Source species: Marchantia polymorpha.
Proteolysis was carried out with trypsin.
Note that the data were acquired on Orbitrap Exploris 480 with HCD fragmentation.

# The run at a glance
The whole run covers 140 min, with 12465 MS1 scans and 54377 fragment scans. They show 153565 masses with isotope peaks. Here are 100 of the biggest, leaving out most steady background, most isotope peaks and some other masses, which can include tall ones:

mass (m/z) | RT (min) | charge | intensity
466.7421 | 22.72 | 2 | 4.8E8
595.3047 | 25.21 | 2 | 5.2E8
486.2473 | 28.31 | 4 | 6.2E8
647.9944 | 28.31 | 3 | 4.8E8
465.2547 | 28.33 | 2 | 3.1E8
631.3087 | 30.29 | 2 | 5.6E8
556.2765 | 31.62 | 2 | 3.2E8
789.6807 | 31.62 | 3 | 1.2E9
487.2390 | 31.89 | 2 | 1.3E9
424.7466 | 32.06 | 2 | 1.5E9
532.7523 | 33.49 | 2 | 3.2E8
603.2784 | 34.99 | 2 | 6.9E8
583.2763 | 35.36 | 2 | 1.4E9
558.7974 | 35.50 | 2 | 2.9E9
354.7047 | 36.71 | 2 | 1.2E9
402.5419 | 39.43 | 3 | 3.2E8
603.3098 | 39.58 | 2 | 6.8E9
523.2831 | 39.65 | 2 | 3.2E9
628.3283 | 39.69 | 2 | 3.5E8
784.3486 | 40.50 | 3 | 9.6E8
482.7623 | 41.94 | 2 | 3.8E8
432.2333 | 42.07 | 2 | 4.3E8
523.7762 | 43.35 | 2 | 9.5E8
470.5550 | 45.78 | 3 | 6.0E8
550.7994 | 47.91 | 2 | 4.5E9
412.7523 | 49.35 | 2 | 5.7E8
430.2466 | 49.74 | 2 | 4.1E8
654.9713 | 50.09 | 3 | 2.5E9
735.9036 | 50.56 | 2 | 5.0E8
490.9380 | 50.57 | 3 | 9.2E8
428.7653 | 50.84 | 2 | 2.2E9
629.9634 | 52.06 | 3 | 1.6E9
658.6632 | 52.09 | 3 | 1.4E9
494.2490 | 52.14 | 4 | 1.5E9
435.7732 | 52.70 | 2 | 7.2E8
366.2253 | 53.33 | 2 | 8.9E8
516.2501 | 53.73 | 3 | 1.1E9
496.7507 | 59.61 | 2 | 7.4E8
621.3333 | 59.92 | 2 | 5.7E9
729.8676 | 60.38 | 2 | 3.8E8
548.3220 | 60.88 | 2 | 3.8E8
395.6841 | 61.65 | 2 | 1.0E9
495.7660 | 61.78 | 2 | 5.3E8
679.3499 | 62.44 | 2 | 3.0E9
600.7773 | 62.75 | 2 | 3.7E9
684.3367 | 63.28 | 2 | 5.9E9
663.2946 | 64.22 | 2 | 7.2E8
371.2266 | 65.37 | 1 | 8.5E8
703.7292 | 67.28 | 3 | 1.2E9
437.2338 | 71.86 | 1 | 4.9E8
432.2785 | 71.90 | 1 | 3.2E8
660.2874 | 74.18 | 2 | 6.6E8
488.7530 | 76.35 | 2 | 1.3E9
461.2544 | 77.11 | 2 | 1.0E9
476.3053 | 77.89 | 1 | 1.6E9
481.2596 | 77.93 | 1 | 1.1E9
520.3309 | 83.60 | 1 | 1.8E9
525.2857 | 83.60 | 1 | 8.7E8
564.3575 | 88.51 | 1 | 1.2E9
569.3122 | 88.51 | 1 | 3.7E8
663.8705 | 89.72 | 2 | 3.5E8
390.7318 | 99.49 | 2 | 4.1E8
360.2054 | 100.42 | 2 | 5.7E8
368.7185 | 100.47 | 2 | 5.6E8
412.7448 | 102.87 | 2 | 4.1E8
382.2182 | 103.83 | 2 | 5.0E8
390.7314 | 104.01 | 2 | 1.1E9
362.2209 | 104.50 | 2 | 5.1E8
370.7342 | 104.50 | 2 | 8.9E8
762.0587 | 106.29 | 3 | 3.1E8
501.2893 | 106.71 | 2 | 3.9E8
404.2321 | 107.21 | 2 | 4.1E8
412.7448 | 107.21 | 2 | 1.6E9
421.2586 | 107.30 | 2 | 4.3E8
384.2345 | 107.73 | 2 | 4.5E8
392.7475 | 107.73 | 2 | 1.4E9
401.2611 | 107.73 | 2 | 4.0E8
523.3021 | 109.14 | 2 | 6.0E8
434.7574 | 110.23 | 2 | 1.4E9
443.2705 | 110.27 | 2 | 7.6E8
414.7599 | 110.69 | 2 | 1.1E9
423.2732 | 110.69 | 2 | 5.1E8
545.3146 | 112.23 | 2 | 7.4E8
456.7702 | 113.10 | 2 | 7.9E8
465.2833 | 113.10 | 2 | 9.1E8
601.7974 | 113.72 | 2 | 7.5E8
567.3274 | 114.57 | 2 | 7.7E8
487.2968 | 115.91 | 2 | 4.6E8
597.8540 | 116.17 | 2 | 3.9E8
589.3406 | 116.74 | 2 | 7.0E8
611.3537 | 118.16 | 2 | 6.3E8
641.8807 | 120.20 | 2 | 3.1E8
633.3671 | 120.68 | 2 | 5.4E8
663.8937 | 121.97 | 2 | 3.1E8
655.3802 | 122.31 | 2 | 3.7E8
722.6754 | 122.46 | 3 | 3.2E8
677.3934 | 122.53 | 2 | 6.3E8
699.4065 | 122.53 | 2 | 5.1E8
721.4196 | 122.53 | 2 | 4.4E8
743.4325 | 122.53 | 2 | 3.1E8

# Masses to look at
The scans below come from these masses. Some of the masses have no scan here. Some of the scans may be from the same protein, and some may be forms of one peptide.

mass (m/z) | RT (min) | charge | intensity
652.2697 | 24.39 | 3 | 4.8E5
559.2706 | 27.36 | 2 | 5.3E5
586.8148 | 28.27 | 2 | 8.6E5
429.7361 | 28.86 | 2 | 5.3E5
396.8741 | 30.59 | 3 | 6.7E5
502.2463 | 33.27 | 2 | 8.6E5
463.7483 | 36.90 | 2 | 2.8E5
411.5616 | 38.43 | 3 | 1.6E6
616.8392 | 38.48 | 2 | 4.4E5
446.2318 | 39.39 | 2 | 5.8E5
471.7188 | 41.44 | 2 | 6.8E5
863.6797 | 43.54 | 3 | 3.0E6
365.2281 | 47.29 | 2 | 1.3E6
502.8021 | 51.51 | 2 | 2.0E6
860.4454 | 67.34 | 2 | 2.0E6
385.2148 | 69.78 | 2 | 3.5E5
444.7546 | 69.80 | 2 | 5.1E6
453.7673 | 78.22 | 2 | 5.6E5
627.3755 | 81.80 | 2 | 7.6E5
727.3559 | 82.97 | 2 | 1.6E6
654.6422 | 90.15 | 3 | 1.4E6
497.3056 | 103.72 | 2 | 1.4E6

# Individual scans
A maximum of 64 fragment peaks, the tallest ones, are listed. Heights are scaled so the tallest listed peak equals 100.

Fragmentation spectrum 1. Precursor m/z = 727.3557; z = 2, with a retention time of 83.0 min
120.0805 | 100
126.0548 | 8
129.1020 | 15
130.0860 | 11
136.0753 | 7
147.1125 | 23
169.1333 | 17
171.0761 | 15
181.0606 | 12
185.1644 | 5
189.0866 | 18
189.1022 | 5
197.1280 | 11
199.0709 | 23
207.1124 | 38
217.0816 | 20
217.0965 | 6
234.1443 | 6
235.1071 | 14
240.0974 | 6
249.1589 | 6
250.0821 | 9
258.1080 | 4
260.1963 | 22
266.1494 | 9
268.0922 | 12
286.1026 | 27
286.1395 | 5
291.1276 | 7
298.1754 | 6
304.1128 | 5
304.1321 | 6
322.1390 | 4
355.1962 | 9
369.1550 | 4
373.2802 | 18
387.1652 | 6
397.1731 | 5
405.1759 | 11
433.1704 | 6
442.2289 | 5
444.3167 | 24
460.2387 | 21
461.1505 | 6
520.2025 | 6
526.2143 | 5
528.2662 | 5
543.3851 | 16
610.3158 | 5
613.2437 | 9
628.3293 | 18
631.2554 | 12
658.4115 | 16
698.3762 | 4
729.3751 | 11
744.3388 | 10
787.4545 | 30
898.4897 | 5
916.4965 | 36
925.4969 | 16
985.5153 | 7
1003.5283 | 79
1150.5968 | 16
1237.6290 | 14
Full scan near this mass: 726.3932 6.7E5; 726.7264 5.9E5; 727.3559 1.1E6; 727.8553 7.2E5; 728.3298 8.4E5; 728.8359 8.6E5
Putative peptide: ESSFSEEDVALLK
Confidence: very high
Protein: Sugar phosphate transporter domain-containing protein (AXG93_1962s1070, A0A176WDI1)
Peak identities: 147.1125 -> y1; 260.1963 -> y2; 373.2802 -> y3; 444.3167 -> y4; 543.3851 -> y5; 658.4115 -> y6; 787.4545 -> y7; 916.4965 -> y8; 1003.5283 -> y9; 1150.5968 -> y10; 1237.6290 -> y11; 217.0816 -> b2; 304.1128 -> b3; 129.1020 -> y1-H2O; 130.0860 -> y1-NH3; 898.4897 -> y8-H2O; 985.5153 -> y9-H2O; 610.3158 -> y11-H2O(2+); 199.0709 -> b2-H2O; 286.1026 -> b3-H2O; 433.1704 -> b4-H2O; 520.2025 -> b5-H2O; 189.0866 -> a2; 207.1124 -> int. SF-CO; 217.0965 -> int. SF-H2O; 235.1071 -> int. SF; 286.1395 -> int. DVA; 322.1390 -> int. SSF; 461.1505 -> int. SEED; 120.0805 -> imm. F
Apparently also in the isolation window: ISPSAVIETPVSAPVTPAPESK, charge 3, m/z 726.39; its peaks: 234.1443 -> y2; 298.1754 -> b3; 460.2387 -> y4; 628.3293 -> y6; 729.3751 -> y7; 925.4969 -> y9

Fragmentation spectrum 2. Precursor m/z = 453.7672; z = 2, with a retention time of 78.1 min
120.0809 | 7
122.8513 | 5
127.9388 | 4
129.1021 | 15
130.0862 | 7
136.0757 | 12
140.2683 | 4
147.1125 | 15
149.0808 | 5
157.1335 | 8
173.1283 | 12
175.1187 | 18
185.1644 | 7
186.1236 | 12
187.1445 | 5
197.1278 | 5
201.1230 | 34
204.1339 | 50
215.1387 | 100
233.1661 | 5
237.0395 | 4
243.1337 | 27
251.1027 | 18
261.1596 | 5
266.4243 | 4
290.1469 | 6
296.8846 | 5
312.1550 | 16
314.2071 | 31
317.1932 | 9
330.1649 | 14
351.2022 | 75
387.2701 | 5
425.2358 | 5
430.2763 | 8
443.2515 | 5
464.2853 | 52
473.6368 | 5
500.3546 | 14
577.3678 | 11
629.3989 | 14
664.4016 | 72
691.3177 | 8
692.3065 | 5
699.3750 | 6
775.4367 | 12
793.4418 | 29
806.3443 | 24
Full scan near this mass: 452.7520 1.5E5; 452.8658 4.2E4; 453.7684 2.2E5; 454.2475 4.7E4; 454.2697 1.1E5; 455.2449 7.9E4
Putative peptide: LESILFGK
Confidence: very high
Protein: U3 small nucleolar RNA-associated protein 18 homolog (AXG93_167s1380, A0A176WNC4)
Peak identities: 147.1125 -> y1; 204.1339 -> y2; 351.2022 -> y3; 464.2853 -> y4; 577.3678 -> y5; 664.4016 -> y6; 793.4418 -> y7; 243.1337 -> b2; 330.1649 -> b3; 443.2515 -> b4; 129.1021 -> y1-H2O; 130.0862 -> y1-NH3; 186.1236 -> y2-H2O; 775.4367 -> y7-H2O; 312.1550 -> b3-H2O; 425.2358 -> b4-H2O; 215.1387 -> a2; 173.1283 -> int. SI-CO; 201.1230 -> int. SI; 233.1661 -> int. LF-CO; 261.1596 -> int. LF; 314.2071 -> int. SIL; 120.0809 -> imm. F

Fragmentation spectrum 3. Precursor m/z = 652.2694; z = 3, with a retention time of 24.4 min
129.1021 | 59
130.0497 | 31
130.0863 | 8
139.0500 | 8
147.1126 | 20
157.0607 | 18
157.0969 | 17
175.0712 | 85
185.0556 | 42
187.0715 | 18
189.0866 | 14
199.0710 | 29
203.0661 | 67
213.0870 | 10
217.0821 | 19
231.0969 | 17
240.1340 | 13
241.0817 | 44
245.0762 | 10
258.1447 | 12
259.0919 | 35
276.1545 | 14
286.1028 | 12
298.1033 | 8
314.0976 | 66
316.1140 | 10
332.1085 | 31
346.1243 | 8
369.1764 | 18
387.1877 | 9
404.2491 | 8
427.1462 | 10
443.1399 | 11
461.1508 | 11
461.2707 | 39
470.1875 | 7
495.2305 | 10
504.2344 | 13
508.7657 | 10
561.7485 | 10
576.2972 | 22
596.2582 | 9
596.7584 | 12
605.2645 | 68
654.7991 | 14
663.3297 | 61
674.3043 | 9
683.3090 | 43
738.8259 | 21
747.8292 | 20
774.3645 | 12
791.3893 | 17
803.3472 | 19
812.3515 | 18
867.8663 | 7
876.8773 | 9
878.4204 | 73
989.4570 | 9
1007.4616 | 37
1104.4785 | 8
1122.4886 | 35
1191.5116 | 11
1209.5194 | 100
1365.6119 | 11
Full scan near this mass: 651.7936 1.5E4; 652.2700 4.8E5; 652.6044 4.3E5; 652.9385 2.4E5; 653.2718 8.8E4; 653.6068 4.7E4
Putative peptide: DSEEEGVSDESQSDGKEK
Confidence: very high
Protein: J domain-containing protein (AXG93_4360s1070, A0A176W3W5)
Peak identities: 147.1126 -> y1; 276.1545 -> y2; 404.2491 -> y3; 461.2707 -> y4; 576.2972 -> y5; 663.3297 -> y6; 791.3893 -> y7; 878.4204 -> y8; 1007.4616 -> y9; 504.2344 -> y9(2+); 1122.4886 -> y10; 561.7485 -> y10(2+); 1209.5194 -> y11; 605.2645 -> y11(2+); 654.7991 -> y12(2+); 1365.6119 -> y13; 683.3090 -> y13(2+); 747.8292 -> y14(2+); 812.3515 -> y15(2+); 876.8773 -> y16(2+); 203.0661 -> b2; 332.1085 -> b3; 461.1508 -> b4; 129.1021 -> y1-H2O; 130.0863 -> y1-NH3; 258.1447 -> y2-H2O; 774.3645 -> y7-NH3; 989.4570 -> y9-H2O; 495.2305 -> y9-H2O(2+); 1104.4785 -> y10-H2O; 1191.5116 -> y11-H2O; 596.2582 -> y11-H2O(2+); 674.3043 -> y13-H2O(2+); 738.8259 -> y14-H2O(2+); 803.3472 -> y15-H2O(2+); 867.8663 -> y16-H2O(2+); 185.0556 -> b2-H2O; 314.0976 -> b3-H2O; 443.1399 -> b4-H2O; 175.0712 -> a2; 157.0969 -> int. GV; 187.0715 -> int. EG; 189.0866 -> int. SE-CO; 199.0710 -> int. SE-H2O; 217.0821 -> int. SE; 231.0969 -> int. EE-CO; 241.0817 -> int. EE-H2O; 245.0762 -> int. DE; 259.0919 -> int. EE; 298.1033 -> int. EEG-H2O; 316.1140 -> int. EEG; 346.1243 -> int. SEE; 596.7584 -> y11-H2O(2+)+i

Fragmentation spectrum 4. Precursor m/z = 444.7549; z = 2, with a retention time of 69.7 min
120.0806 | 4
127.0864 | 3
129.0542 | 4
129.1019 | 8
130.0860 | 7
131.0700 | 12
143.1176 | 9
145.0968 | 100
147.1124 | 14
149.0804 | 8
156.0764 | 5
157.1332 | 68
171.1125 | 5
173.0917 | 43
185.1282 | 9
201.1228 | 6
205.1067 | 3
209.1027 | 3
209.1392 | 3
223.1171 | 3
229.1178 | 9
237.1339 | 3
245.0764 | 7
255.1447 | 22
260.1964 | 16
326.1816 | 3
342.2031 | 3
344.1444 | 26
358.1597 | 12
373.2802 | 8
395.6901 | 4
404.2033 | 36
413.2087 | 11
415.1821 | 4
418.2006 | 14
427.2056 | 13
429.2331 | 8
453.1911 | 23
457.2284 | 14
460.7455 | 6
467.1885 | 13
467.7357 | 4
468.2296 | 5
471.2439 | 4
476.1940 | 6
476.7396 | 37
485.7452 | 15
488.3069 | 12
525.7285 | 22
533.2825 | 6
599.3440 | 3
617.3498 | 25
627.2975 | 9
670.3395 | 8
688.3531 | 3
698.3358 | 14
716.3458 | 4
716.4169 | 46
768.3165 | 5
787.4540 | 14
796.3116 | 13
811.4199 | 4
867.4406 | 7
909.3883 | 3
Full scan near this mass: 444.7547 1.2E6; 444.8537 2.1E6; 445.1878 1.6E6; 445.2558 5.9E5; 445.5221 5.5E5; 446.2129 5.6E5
Putative peptide: TAVEDLLK
Confidence: very high
Protein: J domain-containing protein (AXG93_4360s1070, A0A176W3W5)
Peak identities: 147.1124 -> y1; 260.1964 -> y2; 373.2802 -> y3; 488.3069 -> y4; 617.3498 -> y5; 716.4169 -> y6; 787.4540 -> y7; 173.0917 -> b2; 129.1019 -> y1-H2O; 130.0860 -> y1-NH3; 599.3440 -> y5-H2O; 145.0968 -> a2; 342.2031 -> int. DLL; 344.1444 -> int. VED; 358.1597 -> int. EDL; 415.1821 -> int. AVED; 457.2284 -> int. VEDL; 471.2439 -> int. EDLL

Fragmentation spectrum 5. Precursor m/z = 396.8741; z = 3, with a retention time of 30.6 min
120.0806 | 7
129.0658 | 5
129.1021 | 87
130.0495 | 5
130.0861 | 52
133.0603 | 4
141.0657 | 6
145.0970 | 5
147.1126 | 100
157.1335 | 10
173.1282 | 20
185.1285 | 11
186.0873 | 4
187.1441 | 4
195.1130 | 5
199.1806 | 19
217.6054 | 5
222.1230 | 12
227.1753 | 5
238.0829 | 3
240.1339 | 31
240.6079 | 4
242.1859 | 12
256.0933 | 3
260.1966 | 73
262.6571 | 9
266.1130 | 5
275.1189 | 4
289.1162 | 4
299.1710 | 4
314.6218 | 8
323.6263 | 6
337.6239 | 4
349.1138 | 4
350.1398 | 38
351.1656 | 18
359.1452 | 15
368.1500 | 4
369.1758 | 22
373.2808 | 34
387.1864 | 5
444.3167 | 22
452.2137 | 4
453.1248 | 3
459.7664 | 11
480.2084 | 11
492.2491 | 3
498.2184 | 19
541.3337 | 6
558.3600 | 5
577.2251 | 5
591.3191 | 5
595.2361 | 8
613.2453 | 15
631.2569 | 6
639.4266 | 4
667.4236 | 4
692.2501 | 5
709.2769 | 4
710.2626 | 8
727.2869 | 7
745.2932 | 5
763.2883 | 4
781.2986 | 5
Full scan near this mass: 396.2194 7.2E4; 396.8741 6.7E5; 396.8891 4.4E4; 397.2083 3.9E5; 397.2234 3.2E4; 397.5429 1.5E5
Putative peptide: EKEEDNALLK
Confidence: very high
Protein: Myosin motor domain-containing protein (Mp_3g23480, A0AAF6B3Z5)
Peak identities: 147.1126 -> y1; 260.1966 -> y2; 373.2808 -> y3; 187.1441 -> y3(2+); 444.3167 -> y4; 558.3600 -> y5; 387.1864 -> b3; 631.2569 -> b5; 745.2932 -> b6; 129.1021 -> y1-H2O; 130.0861 -> y1-NH3; 242.1859 -> y2-H2O; 541.3337 -> y5-NH3; 240.1339 -> b2-H2O; 369.1758 -> b3-H2O; 498.2184 -> b4-H2O; 613.2453 -> b5-H2O; 727.2869 -> b6-H2O; 157.1335 -> int. AL-CO; 185.1285 -> int. AL; 186.0873 -> int. NA; 199.1806 -> int. LL-CO; 227.1753 -> int. LL; 299.1710 -> int. NAL

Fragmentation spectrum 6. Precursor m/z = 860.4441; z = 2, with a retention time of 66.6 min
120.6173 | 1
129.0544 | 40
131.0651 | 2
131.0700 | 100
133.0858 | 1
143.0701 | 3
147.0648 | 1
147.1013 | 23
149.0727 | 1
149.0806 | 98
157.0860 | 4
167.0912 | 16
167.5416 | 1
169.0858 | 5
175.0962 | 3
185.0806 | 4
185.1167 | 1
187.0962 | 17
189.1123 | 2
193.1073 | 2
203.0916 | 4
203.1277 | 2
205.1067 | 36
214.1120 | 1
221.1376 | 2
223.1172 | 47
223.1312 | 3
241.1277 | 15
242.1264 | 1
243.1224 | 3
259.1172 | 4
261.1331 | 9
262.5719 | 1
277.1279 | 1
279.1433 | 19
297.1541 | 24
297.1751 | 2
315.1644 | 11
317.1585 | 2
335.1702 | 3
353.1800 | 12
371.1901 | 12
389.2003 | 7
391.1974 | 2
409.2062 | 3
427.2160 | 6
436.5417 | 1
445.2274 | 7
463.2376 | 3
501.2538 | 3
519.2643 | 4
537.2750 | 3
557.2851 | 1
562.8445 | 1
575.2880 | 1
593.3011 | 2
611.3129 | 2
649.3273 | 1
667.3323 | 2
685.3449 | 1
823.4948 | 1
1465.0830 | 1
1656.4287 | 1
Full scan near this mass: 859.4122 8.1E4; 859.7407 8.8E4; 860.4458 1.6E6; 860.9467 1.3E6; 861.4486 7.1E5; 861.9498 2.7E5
Putative peptide: not identified

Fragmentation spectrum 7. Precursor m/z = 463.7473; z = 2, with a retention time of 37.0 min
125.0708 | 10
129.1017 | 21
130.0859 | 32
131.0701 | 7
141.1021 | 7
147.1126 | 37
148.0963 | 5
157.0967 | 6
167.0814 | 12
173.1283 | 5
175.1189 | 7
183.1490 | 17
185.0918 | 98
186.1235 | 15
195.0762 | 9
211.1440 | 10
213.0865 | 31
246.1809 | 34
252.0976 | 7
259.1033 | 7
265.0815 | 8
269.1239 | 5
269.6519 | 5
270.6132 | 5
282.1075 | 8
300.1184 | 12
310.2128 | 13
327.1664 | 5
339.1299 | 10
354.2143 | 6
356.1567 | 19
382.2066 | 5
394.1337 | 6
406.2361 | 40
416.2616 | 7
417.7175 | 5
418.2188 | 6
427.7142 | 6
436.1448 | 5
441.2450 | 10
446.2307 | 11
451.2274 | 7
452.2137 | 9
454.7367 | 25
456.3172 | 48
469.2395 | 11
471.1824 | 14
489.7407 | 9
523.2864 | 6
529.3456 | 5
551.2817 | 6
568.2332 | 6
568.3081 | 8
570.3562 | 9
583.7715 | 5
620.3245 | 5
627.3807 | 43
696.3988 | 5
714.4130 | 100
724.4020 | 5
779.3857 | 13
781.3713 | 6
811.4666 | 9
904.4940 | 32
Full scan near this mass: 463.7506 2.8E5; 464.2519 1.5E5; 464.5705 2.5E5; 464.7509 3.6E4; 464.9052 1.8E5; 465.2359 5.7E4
Putative peptide: DPSGNPIVK
Confidence: high
Protein: DJ-1/PfpI domain-containing protein (AXG93_2841s1030, A0A176WR29)
Peak identities: 147.1126 -> y1; 246.1809 -> y2; 456.3172 -> y4; 570.3562 -> y5; 627.3807 -> y6; 714.4130 -> y7; 811.4666 -> y8; 406.2361 -> y8(2+); 213.0865 -> b2; 300.1184 -> b3; 471.1824 -> b5; 568.2332 -> b6; 129.1017 -> y1-H2O; 130.0859 -> y1-NH3; 696.3988 -> y7-H2O; 195.0762 -> b2-H2O; 282.1075 -> b3-H2O; 339.1299 -> b4-H2O; 185.0918 -> a2; 183.1490 -> int. PI-CO; 211.1440 -> int. PI; 259.1033 -> int. SGN; 269.1239 -> int. GNP; 310.2128 -> int. PIV; 356.1567 -> int. PSGN; 382.2066 -> int. GNPI

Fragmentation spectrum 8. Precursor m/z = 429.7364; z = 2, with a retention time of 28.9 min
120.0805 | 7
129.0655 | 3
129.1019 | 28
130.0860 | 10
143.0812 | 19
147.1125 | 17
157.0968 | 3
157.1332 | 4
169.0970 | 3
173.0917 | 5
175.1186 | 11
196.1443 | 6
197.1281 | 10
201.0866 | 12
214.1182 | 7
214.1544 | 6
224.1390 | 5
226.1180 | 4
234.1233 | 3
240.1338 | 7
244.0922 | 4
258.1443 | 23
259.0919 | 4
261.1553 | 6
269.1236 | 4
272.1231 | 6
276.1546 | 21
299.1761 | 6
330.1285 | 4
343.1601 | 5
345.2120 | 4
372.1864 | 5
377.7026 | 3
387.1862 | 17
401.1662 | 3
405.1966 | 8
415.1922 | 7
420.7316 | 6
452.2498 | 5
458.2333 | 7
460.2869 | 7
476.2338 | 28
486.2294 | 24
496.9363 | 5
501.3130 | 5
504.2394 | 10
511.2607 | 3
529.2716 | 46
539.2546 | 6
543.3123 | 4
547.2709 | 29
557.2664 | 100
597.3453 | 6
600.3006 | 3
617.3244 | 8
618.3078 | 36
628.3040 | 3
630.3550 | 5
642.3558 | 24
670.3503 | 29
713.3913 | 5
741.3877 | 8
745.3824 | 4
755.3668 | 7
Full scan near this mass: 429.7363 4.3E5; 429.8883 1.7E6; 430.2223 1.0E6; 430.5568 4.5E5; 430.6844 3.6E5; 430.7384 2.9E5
Putative peptide: unassigned

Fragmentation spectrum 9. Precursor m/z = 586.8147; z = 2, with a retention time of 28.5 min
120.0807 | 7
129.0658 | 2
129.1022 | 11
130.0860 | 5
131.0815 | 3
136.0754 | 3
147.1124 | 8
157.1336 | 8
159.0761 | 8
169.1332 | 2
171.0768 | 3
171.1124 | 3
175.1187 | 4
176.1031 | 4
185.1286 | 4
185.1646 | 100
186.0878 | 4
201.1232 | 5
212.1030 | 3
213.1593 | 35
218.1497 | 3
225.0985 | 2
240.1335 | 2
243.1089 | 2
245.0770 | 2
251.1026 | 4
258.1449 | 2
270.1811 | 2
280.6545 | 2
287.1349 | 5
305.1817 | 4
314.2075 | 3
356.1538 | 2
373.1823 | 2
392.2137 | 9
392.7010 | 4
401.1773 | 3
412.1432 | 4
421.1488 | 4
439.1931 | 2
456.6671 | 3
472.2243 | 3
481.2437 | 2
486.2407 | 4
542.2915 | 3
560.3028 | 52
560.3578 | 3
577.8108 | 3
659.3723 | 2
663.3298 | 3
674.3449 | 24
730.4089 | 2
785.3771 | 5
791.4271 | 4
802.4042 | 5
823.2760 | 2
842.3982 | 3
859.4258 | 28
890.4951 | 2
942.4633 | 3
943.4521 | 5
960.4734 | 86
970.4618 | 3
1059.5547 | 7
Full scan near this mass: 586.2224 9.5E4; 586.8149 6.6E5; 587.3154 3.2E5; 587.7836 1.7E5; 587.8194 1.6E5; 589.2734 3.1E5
Putative peptide: LVTGQNPASSAK
Confidence: very high
Protein: DJ-1/PfpI domain-containing protein (AXG93_2841s1030, A0A176WR29)
Peak identities: 147.1124 -> y1; 218.1497 -> y2; 305.1817 -> y3; 392.2137 -> y4; 560.3028 -> y6; 280.6545 -> y6(2+); 674.3449 -> y7; 802.4042 -> y8; 859.4258 -> y9; 960.4734 -> y10; 213.1593 -> b2; 314.2075 -> b3; 129.1022 -> y1-H2O; 130.0860 -> y1-NH3; 201.1232 -> y2-NH3; 542.2915 -> y6-H2O; 785.3771 -> y8-NH3; 392.7010 -> y8-H2O(2+); 842.3982 -> y9-NH3; 942.4633 -> y10-H2O; 943.4521 -> y10-NH3; 472.2243 -> y10-NH3(2+); 185.1646 -> a2; 577.8108 -> precursor-H2O(2+); 131.0815 -> int. TG-CO; 159.0761 -> int. TG; 186.0878 -> int. GQ; 212.1030 -> int. NP; 240.1335 -> int. VTG-H2O; 243.1089 -> int. QN; 258.1449 -> int. VTG; 287.1349 -> int. TGQ; 401.1773 -> int. TGQN

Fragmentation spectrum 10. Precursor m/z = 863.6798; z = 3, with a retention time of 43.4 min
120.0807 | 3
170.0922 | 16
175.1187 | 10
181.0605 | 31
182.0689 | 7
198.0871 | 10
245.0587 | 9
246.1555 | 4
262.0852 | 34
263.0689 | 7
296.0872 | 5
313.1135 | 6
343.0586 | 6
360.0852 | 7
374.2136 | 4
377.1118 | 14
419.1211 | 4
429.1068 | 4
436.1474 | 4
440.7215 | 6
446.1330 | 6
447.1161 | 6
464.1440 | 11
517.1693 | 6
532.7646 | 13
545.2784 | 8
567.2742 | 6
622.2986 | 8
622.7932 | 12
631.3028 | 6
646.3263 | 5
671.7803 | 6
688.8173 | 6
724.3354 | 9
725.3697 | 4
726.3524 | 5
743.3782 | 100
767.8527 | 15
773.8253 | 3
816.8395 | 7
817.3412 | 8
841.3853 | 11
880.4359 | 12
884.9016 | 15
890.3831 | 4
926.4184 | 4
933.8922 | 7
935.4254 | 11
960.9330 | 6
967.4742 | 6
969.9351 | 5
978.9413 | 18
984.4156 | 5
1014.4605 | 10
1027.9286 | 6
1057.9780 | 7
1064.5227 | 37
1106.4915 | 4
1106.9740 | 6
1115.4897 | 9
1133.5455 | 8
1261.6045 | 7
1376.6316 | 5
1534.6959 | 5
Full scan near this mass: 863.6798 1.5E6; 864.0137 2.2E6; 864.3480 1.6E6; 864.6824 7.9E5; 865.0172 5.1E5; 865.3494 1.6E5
Putative peptide: unidentified

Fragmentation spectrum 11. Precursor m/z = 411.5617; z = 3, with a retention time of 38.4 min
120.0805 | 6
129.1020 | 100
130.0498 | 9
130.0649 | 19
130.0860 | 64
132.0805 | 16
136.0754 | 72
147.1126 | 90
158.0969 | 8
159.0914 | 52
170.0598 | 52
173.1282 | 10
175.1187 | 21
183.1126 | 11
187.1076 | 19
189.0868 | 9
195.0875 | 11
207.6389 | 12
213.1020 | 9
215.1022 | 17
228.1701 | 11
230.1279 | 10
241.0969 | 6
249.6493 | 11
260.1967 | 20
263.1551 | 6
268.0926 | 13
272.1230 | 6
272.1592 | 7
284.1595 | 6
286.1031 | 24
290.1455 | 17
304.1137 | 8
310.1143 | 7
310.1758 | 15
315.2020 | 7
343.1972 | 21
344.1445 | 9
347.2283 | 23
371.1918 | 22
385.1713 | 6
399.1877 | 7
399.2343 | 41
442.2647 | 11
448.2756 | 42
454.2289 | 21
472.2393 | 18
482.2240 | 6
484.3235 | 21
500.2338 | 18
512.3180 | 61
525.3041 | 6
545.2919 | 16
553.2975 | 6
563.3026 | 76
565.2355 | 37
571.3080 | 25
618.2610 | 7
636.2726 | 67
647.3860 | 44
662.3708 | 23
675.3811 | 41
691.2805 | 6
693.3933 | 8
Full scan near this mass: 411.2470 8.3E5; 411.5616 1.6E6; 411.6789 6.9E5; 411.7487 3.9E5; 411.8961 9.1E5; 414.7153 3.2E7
Putative peptide: VKDVEVDTSIK
Confidence: very high
Protein: Myosin motor domain-containing protein (Mp_3g23480, A0AAF6B3Z5)
Peak identities: 147.1126 -> y1; 260.1967 -> y2; 347.2283 -> y3; 448.2756 -> y4; 563.3026 -> y5; 662.3708 -> y6; 228.1701 -> b2; 343.1972 -> b3; 442.2647 -> b4; 571.3080 -> b5; 129.1020 -> y1-H2O; 130.0860 -> y1-NH3; 545.2919 -> y5-H2O; 553.2975 -> b5-H2O; 315.2020 -> a3; 286.1031 -> int. DTS-H2O; 304.1137 -> int. DTS; 344.1445 -> int. DVE; 472.2393 -> int. KDVE

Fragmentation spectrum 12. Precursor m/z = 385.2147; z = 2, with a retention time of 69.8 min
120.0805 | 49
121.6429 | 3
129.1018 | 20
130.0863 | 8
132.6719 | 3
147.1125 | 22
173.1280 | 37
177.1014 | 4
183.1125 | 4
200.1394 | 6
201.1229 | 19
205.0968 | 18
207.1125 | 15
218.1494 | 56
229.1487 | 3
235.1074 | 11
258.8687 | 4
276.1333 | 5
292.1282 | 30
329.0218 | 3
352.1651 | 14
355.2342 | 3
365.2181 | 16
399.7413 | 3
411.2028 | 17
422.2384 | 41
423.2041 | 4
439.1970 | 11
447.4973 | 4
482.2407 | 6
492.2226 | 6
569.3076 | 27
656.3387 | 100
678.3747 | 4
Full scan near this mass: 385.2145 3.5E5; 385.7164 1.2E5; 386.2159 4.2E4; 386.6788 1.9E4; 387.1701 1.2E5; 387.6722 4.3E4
Putative peptide: ISFGFAK
Confidence: very high
Protein: PPM-type phosphatase domain-containing protein (AXG93_3205s1010, A0A176WPC1)
Peak identities: 147.1125 -> y1; 218.1494 -> y2; 365.2181 -> y3; 422.2384 -> y4; 569.3076 -> y5; 656.3387 -> y6; 201.1229 -> b2; 129.1018 -> y1-H2O; 130.0863 -> y1-NH3; 200.1394 -> y2-H2O; 183.1125 -> b2-H2O; 173.1280 -> a2; 177.1014 -> int. FG-CO; 205.0968 -> int. FG; 207.1125 -> int. SF-CO; 235.1074 -> int. SF; 276.1333 -> int. GFA; 292.1282 -> int. SFG; 352.1651 -> int. FGF; 423.2041 -> int. FGFA; 439.1970 -> int. SFGF; 120.0805 -> imm. F

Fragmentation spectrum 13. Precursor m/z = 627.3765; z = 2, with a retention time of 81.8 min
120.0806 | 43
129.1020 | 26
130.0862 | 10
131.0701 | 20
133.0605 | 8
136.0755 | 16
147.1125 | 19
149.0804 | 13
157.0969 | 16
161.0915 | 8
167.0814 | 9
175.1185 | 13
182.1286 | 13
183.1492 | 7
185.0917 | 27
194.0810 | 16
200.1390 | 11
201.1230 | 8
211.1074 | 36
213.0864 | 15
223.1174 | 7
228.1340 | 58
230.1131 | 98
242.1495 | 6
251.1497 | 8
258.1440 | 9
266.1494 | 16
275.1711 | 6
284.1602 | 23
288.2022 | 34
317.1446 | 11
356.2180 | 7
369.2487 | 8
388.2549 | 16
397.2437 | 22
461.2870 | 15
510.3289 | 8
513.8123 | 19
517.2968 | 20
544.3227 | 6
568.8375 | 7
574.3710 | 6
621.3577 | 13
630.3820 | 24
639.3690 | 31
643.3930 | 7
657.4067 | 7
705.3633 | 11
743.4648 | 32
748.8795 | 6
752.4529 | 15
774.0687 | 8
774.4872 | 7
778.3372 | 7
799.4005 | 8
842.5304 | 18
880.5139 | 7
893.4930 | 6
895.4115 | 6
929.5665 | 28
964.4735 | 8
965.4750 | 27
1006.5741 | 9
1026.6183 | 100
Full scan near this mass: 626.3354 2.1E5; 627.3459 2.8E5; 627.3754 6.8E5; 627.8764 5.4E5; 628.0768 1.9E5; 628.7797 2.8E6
Putative peptide: VQPSVLLELQK
Confidence: very high
Protein: Myosin motor domain-containing protein (Mp_3g23480, A0AAF6B3Z5)
Peak identities: 147.1125 -> y1; 275.1711 -> y2; 388.2549 -> y3; 517.2968 -> y4; 630.3820 -> y5; 743.4648 -> y6; 842.5304 -> y7; 929.5665 -> y8; 1026.6183 -> y9; 513.8123 -> y9(2+); 228.1340 -> b2; 129.1020 -> y1-H2O; 130.0862 -> y1-NH3; 258.1440 -> y2-NH3; 568.8375 -> y10-H2O(2+); 211.1074 -> b2-NH3; 200.1390 -> a2; 266.1494 -> int. PSV-H2O; 284.1602 -> int. PSV; 356.2180 -> int. LLE; 397.2437 -> int. PSVL; 510.3289 -> int. PSVLL; 639.3690 -> int. PSVLLE

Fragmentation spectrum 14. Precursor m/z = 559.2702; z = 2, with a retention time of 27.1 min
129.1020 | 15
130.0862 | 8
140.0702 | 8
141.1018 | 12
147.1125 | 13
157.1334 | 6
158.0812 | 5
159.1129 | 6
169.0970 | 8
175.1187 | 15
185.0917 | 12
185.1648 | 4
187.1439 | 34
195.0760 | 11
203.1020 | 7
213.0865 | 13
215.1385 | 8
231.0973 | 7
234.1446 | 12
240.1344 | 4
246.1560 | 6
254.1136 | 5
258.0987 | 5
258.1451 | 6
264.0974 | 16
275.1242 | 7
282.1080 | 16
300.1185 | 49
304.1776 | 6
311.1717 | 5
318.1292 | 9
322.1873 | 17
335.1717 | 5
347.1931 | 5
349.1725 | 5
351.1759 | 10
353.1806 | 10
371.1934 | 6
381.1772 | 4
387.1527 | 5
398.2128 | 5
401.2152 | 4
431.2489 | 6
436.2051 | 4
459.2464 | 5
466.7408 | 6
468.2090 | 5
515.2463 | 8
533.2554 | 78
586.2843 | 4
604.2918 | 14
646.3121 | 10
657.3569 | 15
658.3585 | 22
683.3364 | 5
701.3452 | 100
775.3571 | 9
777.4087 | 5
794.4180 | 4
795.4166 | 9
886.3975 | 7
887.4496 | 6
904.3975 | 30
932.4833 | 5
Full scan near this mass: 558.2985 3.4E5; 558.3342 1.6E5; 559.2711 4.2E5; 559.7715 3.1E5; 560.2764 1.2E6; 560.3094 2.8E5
Putative peptide: ETSVPAPSDSK
Confidence: very high
Protein: Myosin motor domain-containing protein (Mp_3g23480, A0AAF6B3Z5)
Peak identities: 147.1125 -> y1; 234.1446 -> y2; 349.1725 -> y3; 436.2051 -> y4; 533.2554 -> y5; 604.2918 -> y6; 701.3452 -> y7; 351.1759 -> y7(2+); 887.4496 -> y9; 231.0973 -> b2; 318.1292 -> b3; 129.1020 -> y1-H2O; 130.0862 -> y1-NH3; 515.2463 -> y5-H2O; 586.2843 -> y6-H2O; 683.3364 -> y7-H2O; 213.0865 -> b2-H2O; 300.1185 -> b3-H2O; 203.1020 -> a2; 141.1018 -> int. PA-CO; 169.0970 -> int. PA; 185.0917 -> int. PS; 353.1806 -> int. PAPS; 387.1527 -> int. PSDS; 468.2090 -> int. PAPSD

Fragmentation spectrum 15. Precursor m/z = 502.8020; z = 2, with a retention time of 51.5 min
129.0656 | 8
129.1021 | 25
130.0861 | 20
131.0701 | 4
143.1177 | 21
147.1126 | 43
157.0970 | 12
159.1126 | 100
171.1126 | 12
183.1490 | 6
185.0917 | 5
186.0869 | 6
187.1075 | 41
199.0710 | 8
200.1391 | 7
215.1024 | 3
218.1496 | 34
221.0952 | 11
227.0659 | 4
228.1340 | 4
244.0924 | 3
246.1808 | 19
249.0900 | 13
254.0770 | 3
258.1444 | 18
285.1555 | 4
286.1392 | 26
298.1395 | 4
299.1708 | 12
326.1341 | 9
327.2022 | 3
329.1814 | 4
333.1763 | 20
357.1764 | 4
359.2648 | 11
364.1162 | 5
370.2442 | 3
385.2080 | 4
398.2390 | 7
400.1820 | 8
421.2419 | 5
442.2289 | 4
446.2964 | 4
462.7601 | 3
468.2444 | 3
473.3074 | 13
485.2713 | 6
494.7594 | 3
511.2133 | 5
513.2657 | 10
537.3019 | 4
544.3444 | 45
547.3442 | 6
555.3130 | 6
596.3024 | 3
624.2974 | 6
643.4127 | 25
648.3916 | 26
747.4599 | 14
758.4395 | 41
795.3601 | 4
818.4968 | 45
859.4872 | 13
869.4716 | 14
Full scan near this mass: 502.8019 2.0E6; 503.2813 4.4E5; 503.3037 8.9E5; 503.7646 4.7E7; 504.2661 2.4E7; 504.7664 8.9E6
Putative peptide: SVAVTTSLVK
Confidence: very high
Protein: Myosin motor domain-containing protein (Mp_3g23480, A0AAF6B3Z5)
Peak identities: 147.1126 -> y1; 246.1808 -> y2; 359.2648 -> y3; 446.2964 -> y4; 547.3442 -> y5; 648.3916 -> y6; 747.4599 -> y7; 818.4968 -> y8; 187.1075 -> b2; 258.1444 -> b3; 129.1021 -> y1-H2O; 130.0861 -> y1-NH3; 159.1126 -> a2; 143.1177 -> int. VA-CO; 171.1126 -> int. VA

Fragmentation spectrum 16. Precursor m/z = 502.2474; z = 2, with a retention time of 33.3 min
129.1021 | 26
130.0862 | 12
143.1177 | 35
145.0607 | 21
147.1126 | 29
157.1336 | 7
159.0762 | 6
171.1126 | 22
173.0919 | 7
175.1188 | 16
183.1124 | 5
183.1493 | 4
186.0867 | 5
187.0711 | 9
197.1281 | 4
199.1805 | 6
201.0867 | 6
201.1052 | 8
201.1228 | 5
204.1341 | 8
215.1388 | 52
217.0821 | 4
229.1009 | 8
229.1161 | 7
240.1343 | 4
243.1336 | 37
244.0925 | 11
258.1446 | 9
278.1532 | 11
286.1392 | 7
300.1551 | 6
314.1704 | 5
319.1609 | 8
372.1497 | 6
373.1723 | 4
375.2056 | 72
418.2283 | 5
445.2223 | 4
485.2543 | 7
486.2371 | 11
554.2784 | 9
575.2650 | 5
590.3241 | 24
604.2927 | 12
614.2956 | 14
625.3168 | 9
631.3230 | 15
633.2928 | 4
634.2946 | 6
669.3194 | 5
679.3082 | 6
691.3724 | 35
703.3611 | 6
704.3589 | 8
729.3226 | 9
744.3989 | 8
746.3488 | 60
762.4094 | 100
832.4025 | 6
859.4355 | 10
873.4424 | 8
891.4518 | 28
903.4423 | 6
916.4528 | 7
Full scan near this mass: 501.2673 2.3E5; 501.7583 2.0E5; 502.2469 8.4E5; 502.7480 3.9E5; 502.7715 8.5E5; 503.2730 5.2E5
Putative peptide: SGLDQQPMK
Confidence: very high
Protein: Sugar phosphate transporter domain-containing protein (AXG93_1962s1070, A0A176WDI1)
Peak identities: 147.1126 -> y1; 278.1532 -> y2; 375.2056 -> y3; 631.3230 -> y5; 746.3488 -> y6; 859.4355 -> y7; 916.4528 -> y8; 145.0607 -> b2; 258.1446 -> b3; 373.1723 -> b4; 129.1021 -> y1-H2O; 130.0862 -> y1-NH3; 485.2543 -> y4-H2O; 486.2371 -> y4-NH3; 614.2956 -> y5-NH3; 729.3226 -> y6-NH3; 240.1343 -> b3-H2O; 286.1392 -> int. GLD; 372.1497 -> int. DQQ
Apparently also in the isolation window: LEATSSQLR, charge 2, m/z 502.77; its peaks: 175.1188 -> y1; 243.1336 -> b2; 314.1704 -> b3; 590.3241 -> y5; 691.3724 -> y6; 762.4094 -> y7; 891.4518 -> y8

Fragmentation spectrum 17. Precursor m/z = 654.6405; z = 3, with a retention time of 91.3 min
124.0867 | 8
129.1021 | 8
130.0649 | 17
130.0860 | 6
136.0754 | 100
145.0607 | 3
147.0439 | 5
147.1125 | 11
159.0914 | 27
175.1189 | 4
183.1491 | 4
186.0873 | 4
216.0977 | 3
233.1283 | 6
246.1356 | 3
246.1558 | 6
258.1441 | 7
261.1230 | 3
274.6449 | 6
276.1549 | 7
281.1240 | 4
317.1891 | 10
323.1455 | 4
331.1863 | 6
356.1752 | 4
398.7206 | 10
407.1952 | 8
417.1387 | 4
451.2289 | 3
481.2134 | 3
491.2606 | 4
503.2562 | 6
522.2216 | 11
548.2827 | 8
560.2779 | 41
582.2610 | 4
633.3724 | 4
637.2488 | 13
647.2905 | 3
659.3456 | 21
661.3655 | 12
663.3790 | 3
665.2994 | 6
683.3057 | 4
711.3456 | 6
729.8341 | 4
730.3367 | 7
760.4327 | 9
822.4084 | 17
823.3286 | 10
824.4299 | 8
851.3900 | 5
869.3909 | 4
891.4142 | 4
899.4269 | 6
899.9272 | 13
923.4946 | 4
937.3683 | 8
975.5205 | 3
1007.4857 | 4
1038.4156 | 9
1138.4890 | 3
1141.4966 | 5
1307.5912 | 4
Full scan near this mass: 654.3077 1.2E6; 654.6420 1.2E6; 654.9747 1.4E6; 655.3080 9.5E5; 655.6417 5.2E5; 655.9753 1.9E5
Putative peptide: no confident match

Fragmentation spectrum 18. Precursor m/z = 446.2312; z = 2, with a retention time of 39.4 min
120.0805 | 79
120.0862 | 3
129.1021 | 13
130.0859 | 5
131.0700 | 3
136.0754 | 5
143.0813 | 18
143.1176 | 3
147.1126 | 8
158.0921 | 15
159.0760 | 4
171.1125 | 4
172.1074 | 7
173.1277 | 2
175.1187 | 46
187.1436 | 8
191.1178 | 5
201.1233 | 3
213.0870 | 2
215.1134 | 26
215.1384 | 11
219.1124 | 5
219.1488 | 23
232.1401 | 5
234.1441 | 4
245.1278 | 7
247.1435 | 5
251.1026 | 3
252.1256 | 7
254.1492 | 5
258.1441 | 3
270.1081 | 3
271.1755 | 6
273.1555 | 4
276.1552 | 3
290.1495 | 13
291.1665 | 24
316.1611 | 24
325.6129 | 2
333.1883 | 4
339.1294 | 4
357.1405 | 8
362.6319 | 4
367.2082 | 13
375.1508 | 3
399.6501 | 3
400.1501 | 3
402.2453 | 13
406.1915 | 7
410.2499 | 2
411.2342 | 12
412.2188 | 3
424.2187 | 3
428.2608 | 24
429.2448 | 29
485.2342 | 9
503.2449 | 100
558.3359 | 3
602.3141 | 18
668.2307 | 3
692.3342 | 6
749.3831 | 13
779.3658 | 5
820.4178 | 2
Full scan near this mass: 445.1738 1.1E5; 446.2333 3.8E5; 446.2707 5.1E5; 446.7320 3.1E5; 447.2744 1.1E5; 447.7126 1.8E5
Putative peptide: AAFVPDGSK
Confidence: very high
Protein: U3 small nucleolar RNA-associated protein 18 homolog (AXG93_167s1380, A0A176WNC4)
Peak identities: 147.1126 -> y1; 234.1441 -> y2; 291.1665 -> y3; 406.1915 -> y4; 503.2449 -> y5; 252.1256 -> y5(2+); 602.3141 -> y6; 749.3831 -> y7; 820.4178 -> y8; 143.0813 -> b2; 290.1495 -> b3; 129.1021 -> y1-H2O; 130.0859 -> y1-NH3; 273.1555 -> y3-H2O; 485.2342 -> y5-H2O; 191.1178 -> int. AF-CO; 213.0870 -> int. PD; 219.1124 -> int. AF; 219.1488 -> int. FV-CO; 247.1435 -> int. FV; 270.1081 -> int. PDG; 357.1405 -> int. PDGS; 120.0805 -> imm. F

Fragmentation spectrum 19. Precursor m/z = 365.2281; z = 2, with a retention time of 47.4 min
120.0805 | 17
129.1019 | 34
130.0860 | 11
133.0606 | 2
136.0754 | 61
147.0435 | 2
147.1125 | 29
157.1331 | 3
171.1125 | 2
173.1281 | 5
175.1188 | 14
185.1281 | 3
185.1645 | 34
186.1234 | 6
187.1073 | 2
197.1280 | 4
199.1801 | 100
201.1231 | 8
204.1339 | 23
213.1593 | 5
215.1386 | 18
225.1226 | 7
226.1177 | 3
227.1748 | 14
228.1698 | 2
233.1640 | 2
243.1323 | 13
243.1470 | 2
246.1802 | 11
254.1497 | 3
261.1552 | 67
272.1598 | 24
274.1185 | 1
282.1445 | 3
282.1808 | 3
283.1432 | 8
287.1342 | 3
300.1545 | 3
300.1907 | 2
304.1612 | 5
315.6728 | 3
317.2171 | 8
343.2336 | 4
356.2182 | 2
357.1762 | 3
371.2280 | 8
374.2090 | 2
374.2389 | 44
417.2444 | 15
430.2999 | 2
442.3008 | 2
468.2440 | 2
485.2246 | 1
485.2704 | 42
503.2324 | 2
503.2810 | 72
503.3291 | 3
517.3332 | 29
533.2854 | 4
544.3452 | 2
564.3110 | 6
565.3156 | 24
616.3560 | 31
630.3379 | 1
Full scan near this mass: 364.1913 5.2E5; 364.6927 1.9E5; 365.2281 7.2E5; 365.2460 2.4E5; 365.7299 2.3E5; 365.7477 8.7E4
Putative peptide: LIELGGK
Confidence: very high
Protein: DJ-1/PfpI domain-containing protein (AXG93_2841s1030, A0A176WR29)
Peak identities: 147.1125 -> y1; 204.1339 -> y2; 261.1552 -> y3; 374.2389 -> y4; 503.2810 -> y5; 227.1748 -> b2; 356.2182 -> b3; 129.1019 -> y1-H2O; 130.0860 -> y1-NH3; 186.1234 -> y2-H2O; 187.1073 -> y2-NH3; 243.1470 -> y3-H2O; 485.2704 -> y5-H2O; 199.1801 -> a2; 171.1125 -> int. LG; 215.1386 -> int. IE-CO; 225.1226 -> int. IE-H2O; 243.1323 -> int. IE; 282.1445 -> int. ELG-H2O; 300.1545 -> int. ELG; 357.1762 -> int. ELGG
Apparently also in the isolation window: IVSLAVK, charge 2, m/z 365.25; its peaks: 213.1593 -> b2; 246.1802 -> y2; 300.1907 -> b3; 317.2171 -> y3; 430.2999 -> y4; 517.3332 -> y5

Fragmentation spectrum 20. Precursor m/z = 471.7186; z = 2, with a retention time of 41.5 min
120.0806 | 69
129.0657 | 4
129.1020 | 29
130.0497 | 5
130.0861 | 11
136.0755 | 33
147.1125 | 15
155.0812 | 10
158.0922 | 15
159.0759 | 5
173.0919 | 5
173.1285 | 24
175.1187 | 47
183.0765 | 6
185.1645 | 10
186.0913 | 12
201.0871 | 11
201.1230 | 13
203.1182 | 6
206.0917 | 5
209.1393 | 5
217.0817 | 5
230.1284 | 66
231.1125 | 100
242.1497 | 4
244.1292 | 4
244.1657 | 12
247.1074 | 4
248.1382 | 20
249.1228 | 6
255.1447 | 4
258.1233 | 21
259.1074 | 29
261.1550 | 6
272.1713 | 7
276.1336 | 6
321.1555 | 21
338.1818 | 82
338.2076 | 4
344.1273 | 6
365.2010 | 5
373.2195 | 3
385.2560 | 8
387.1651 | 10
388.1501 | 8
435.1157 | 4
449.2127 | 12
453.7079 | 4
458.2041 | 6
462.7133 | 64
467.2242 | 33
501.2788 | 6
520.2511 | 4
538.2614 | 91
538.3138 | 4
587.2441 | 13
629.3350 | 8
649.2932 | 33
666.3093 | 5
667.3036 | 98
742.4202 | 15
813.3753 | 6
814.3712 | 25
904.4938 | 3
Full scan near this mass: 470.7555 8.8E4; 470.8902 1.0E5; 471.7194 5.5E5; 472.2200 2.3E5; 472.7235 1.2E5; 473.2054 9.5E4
Putative peptide: QFEAEYR
Confidence: very high
Protein: J domain-containing protein (AXG93_4360s1070, A0A176W3W5)
Peak identities: 175.1187 -> y1; 338.1818 -> y2; 467.2242 -> y3; 538.2614 -> y4; 667.3036 -> y5; 814.3712 -> y6; 276.1336 -> b2; 158.0922 -> y1-NH3; 321.1555 -> y2-NH3; 449.2127 -> y3-H2O; 520.2511 -> y4-H2O; 649.2932 -> y5-H2O; 258.1233 -> b2-H2O; 259.1074 -> b2-NH3; 387.1651 -> b3-H2O; 388.1501 -> b3-NH3; 458.2041 -> b4-H2O; 587.2441 -> b5-H2O; 248.1382 -> a2; 462.7133 -> precursor-H2O(2+); 173.0919 -> int. EA-CO; 183.0765 -> int. EA-H2O; 201.0871 -> int. EA; 120.0806 -> imm. F; 136.0755 -> imm. Y

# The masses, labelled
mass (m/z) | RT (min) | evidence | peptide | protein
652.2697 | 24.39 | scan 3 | DSEEEGVSDESQSDGKEK | J domain-containing protein (A0A176W3W5)
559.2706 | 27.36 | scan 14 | ETSVPAPSDSK | Myosin motor domain-containing protein (A0AAF6B3Z5)
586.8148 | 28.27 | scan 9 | LVTGQNPASSAK | DJ-1/PfpI domain-containing protein (A0A176WR29)
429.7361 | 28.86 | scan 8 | unknown | -
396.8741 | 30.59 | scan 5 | EKEEDNALLK | Myosin motor domain-containing protein (A0AAF6B3Z5)
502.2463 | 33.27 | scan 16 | SGLDQQPMK | Sugar phosphate transporter domain-containing protein (A0A176WDI1)
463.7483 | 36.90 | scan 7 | DPSGNPIVK | DJ-1/PfpI domain-containing protein (A0A176WR29)
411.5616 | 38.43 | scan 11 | VKDVEVDTSIK | Myosin motor domain-containing protein (A0AAF6B3Z5)
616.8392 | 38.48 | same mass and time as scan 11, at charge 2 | VKDVEVDTSIK | Myosin motor domain-containing protein (A0AAF6B3Z5)
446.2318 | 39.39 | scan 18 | AAFVPDGSK | U3 small nucleolar RNA-associated protein 18 homolog (A0A176WNC4)
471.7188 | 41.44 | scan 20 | QFEAEYR | J domain-containing protein (A0A176W3W5)
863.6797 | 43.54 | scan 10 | unknown | -
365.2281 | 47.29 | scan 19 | LIELGGK | DJ-1/PfpI domain-containing protein (A0A176WR29)
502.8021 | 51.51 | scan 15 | SVAVTTSLVK | Myosin motor domain-containing protein (A0AAF6B3Z5)
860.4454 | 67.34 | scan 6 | unknown | -
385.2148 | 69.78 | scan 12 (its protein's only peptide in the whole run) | ISFGFAK | PPM-type phosphatase domain-containing protein (A0A176WPC1) (rests on one peptide)
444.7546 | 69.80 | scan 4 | TAVEDLLK | J domain-containing protein (A0A176W3W5)
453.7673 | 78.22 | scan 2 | LESILFGK | U3 small nucleolar RNA-associated protein 18 homolog (A0A176WNC4)
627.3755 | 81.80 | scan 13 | VQPSVLLELQK | Myosin motor domain-containing protein (A0AAF6B3Z5)
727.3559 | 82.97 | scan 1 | ESSFSEEDVALLK | Sugar phosphate transporter domain-containing protein (A0A176WDI1)
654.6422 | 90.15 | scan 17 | unknown | -
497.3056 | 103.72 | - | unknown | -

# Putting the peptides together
- Scans 1 and 16: 2 peptides of Sugar phosphate transporter domain-containing protein (AXG93_1962s1070, A0A176WDI1). These scans cover residues 595-616 of its 625 residues.
- Scans 2 and 18: 2 peptides of U3 small nucleolar RNA-associated protein 18 homolog (AXG93_167s1380, A0A176WNC4). These scans cover residues 32-39 and 254-262 of its 506 residues.
- Scans 3, 4 and 20: 3 peptides of J domain-containing protein (AXG93_4360s1070, A0A176W3W5). These scans cover residues 313-319, 337-344 and 383-400 of its 420 residues.
- Scans 5, 11, 13, 14 and 15: 5 peptides of Myosin motor domain-containing protein (Mp_3g23480, A0AAF6B3Z5). These scans cover residues 1085-1094, 1101-1133 and 1144-1153 of its 1365 residues.
- Scans 7, 9 and 19: 3 peptides of DJ-1/PfpI domain-containing protein (AXG93_2841s1030, A0A176WR29). These scans cover residues 148-156, 185-191 and 208-219 of its 229 residues.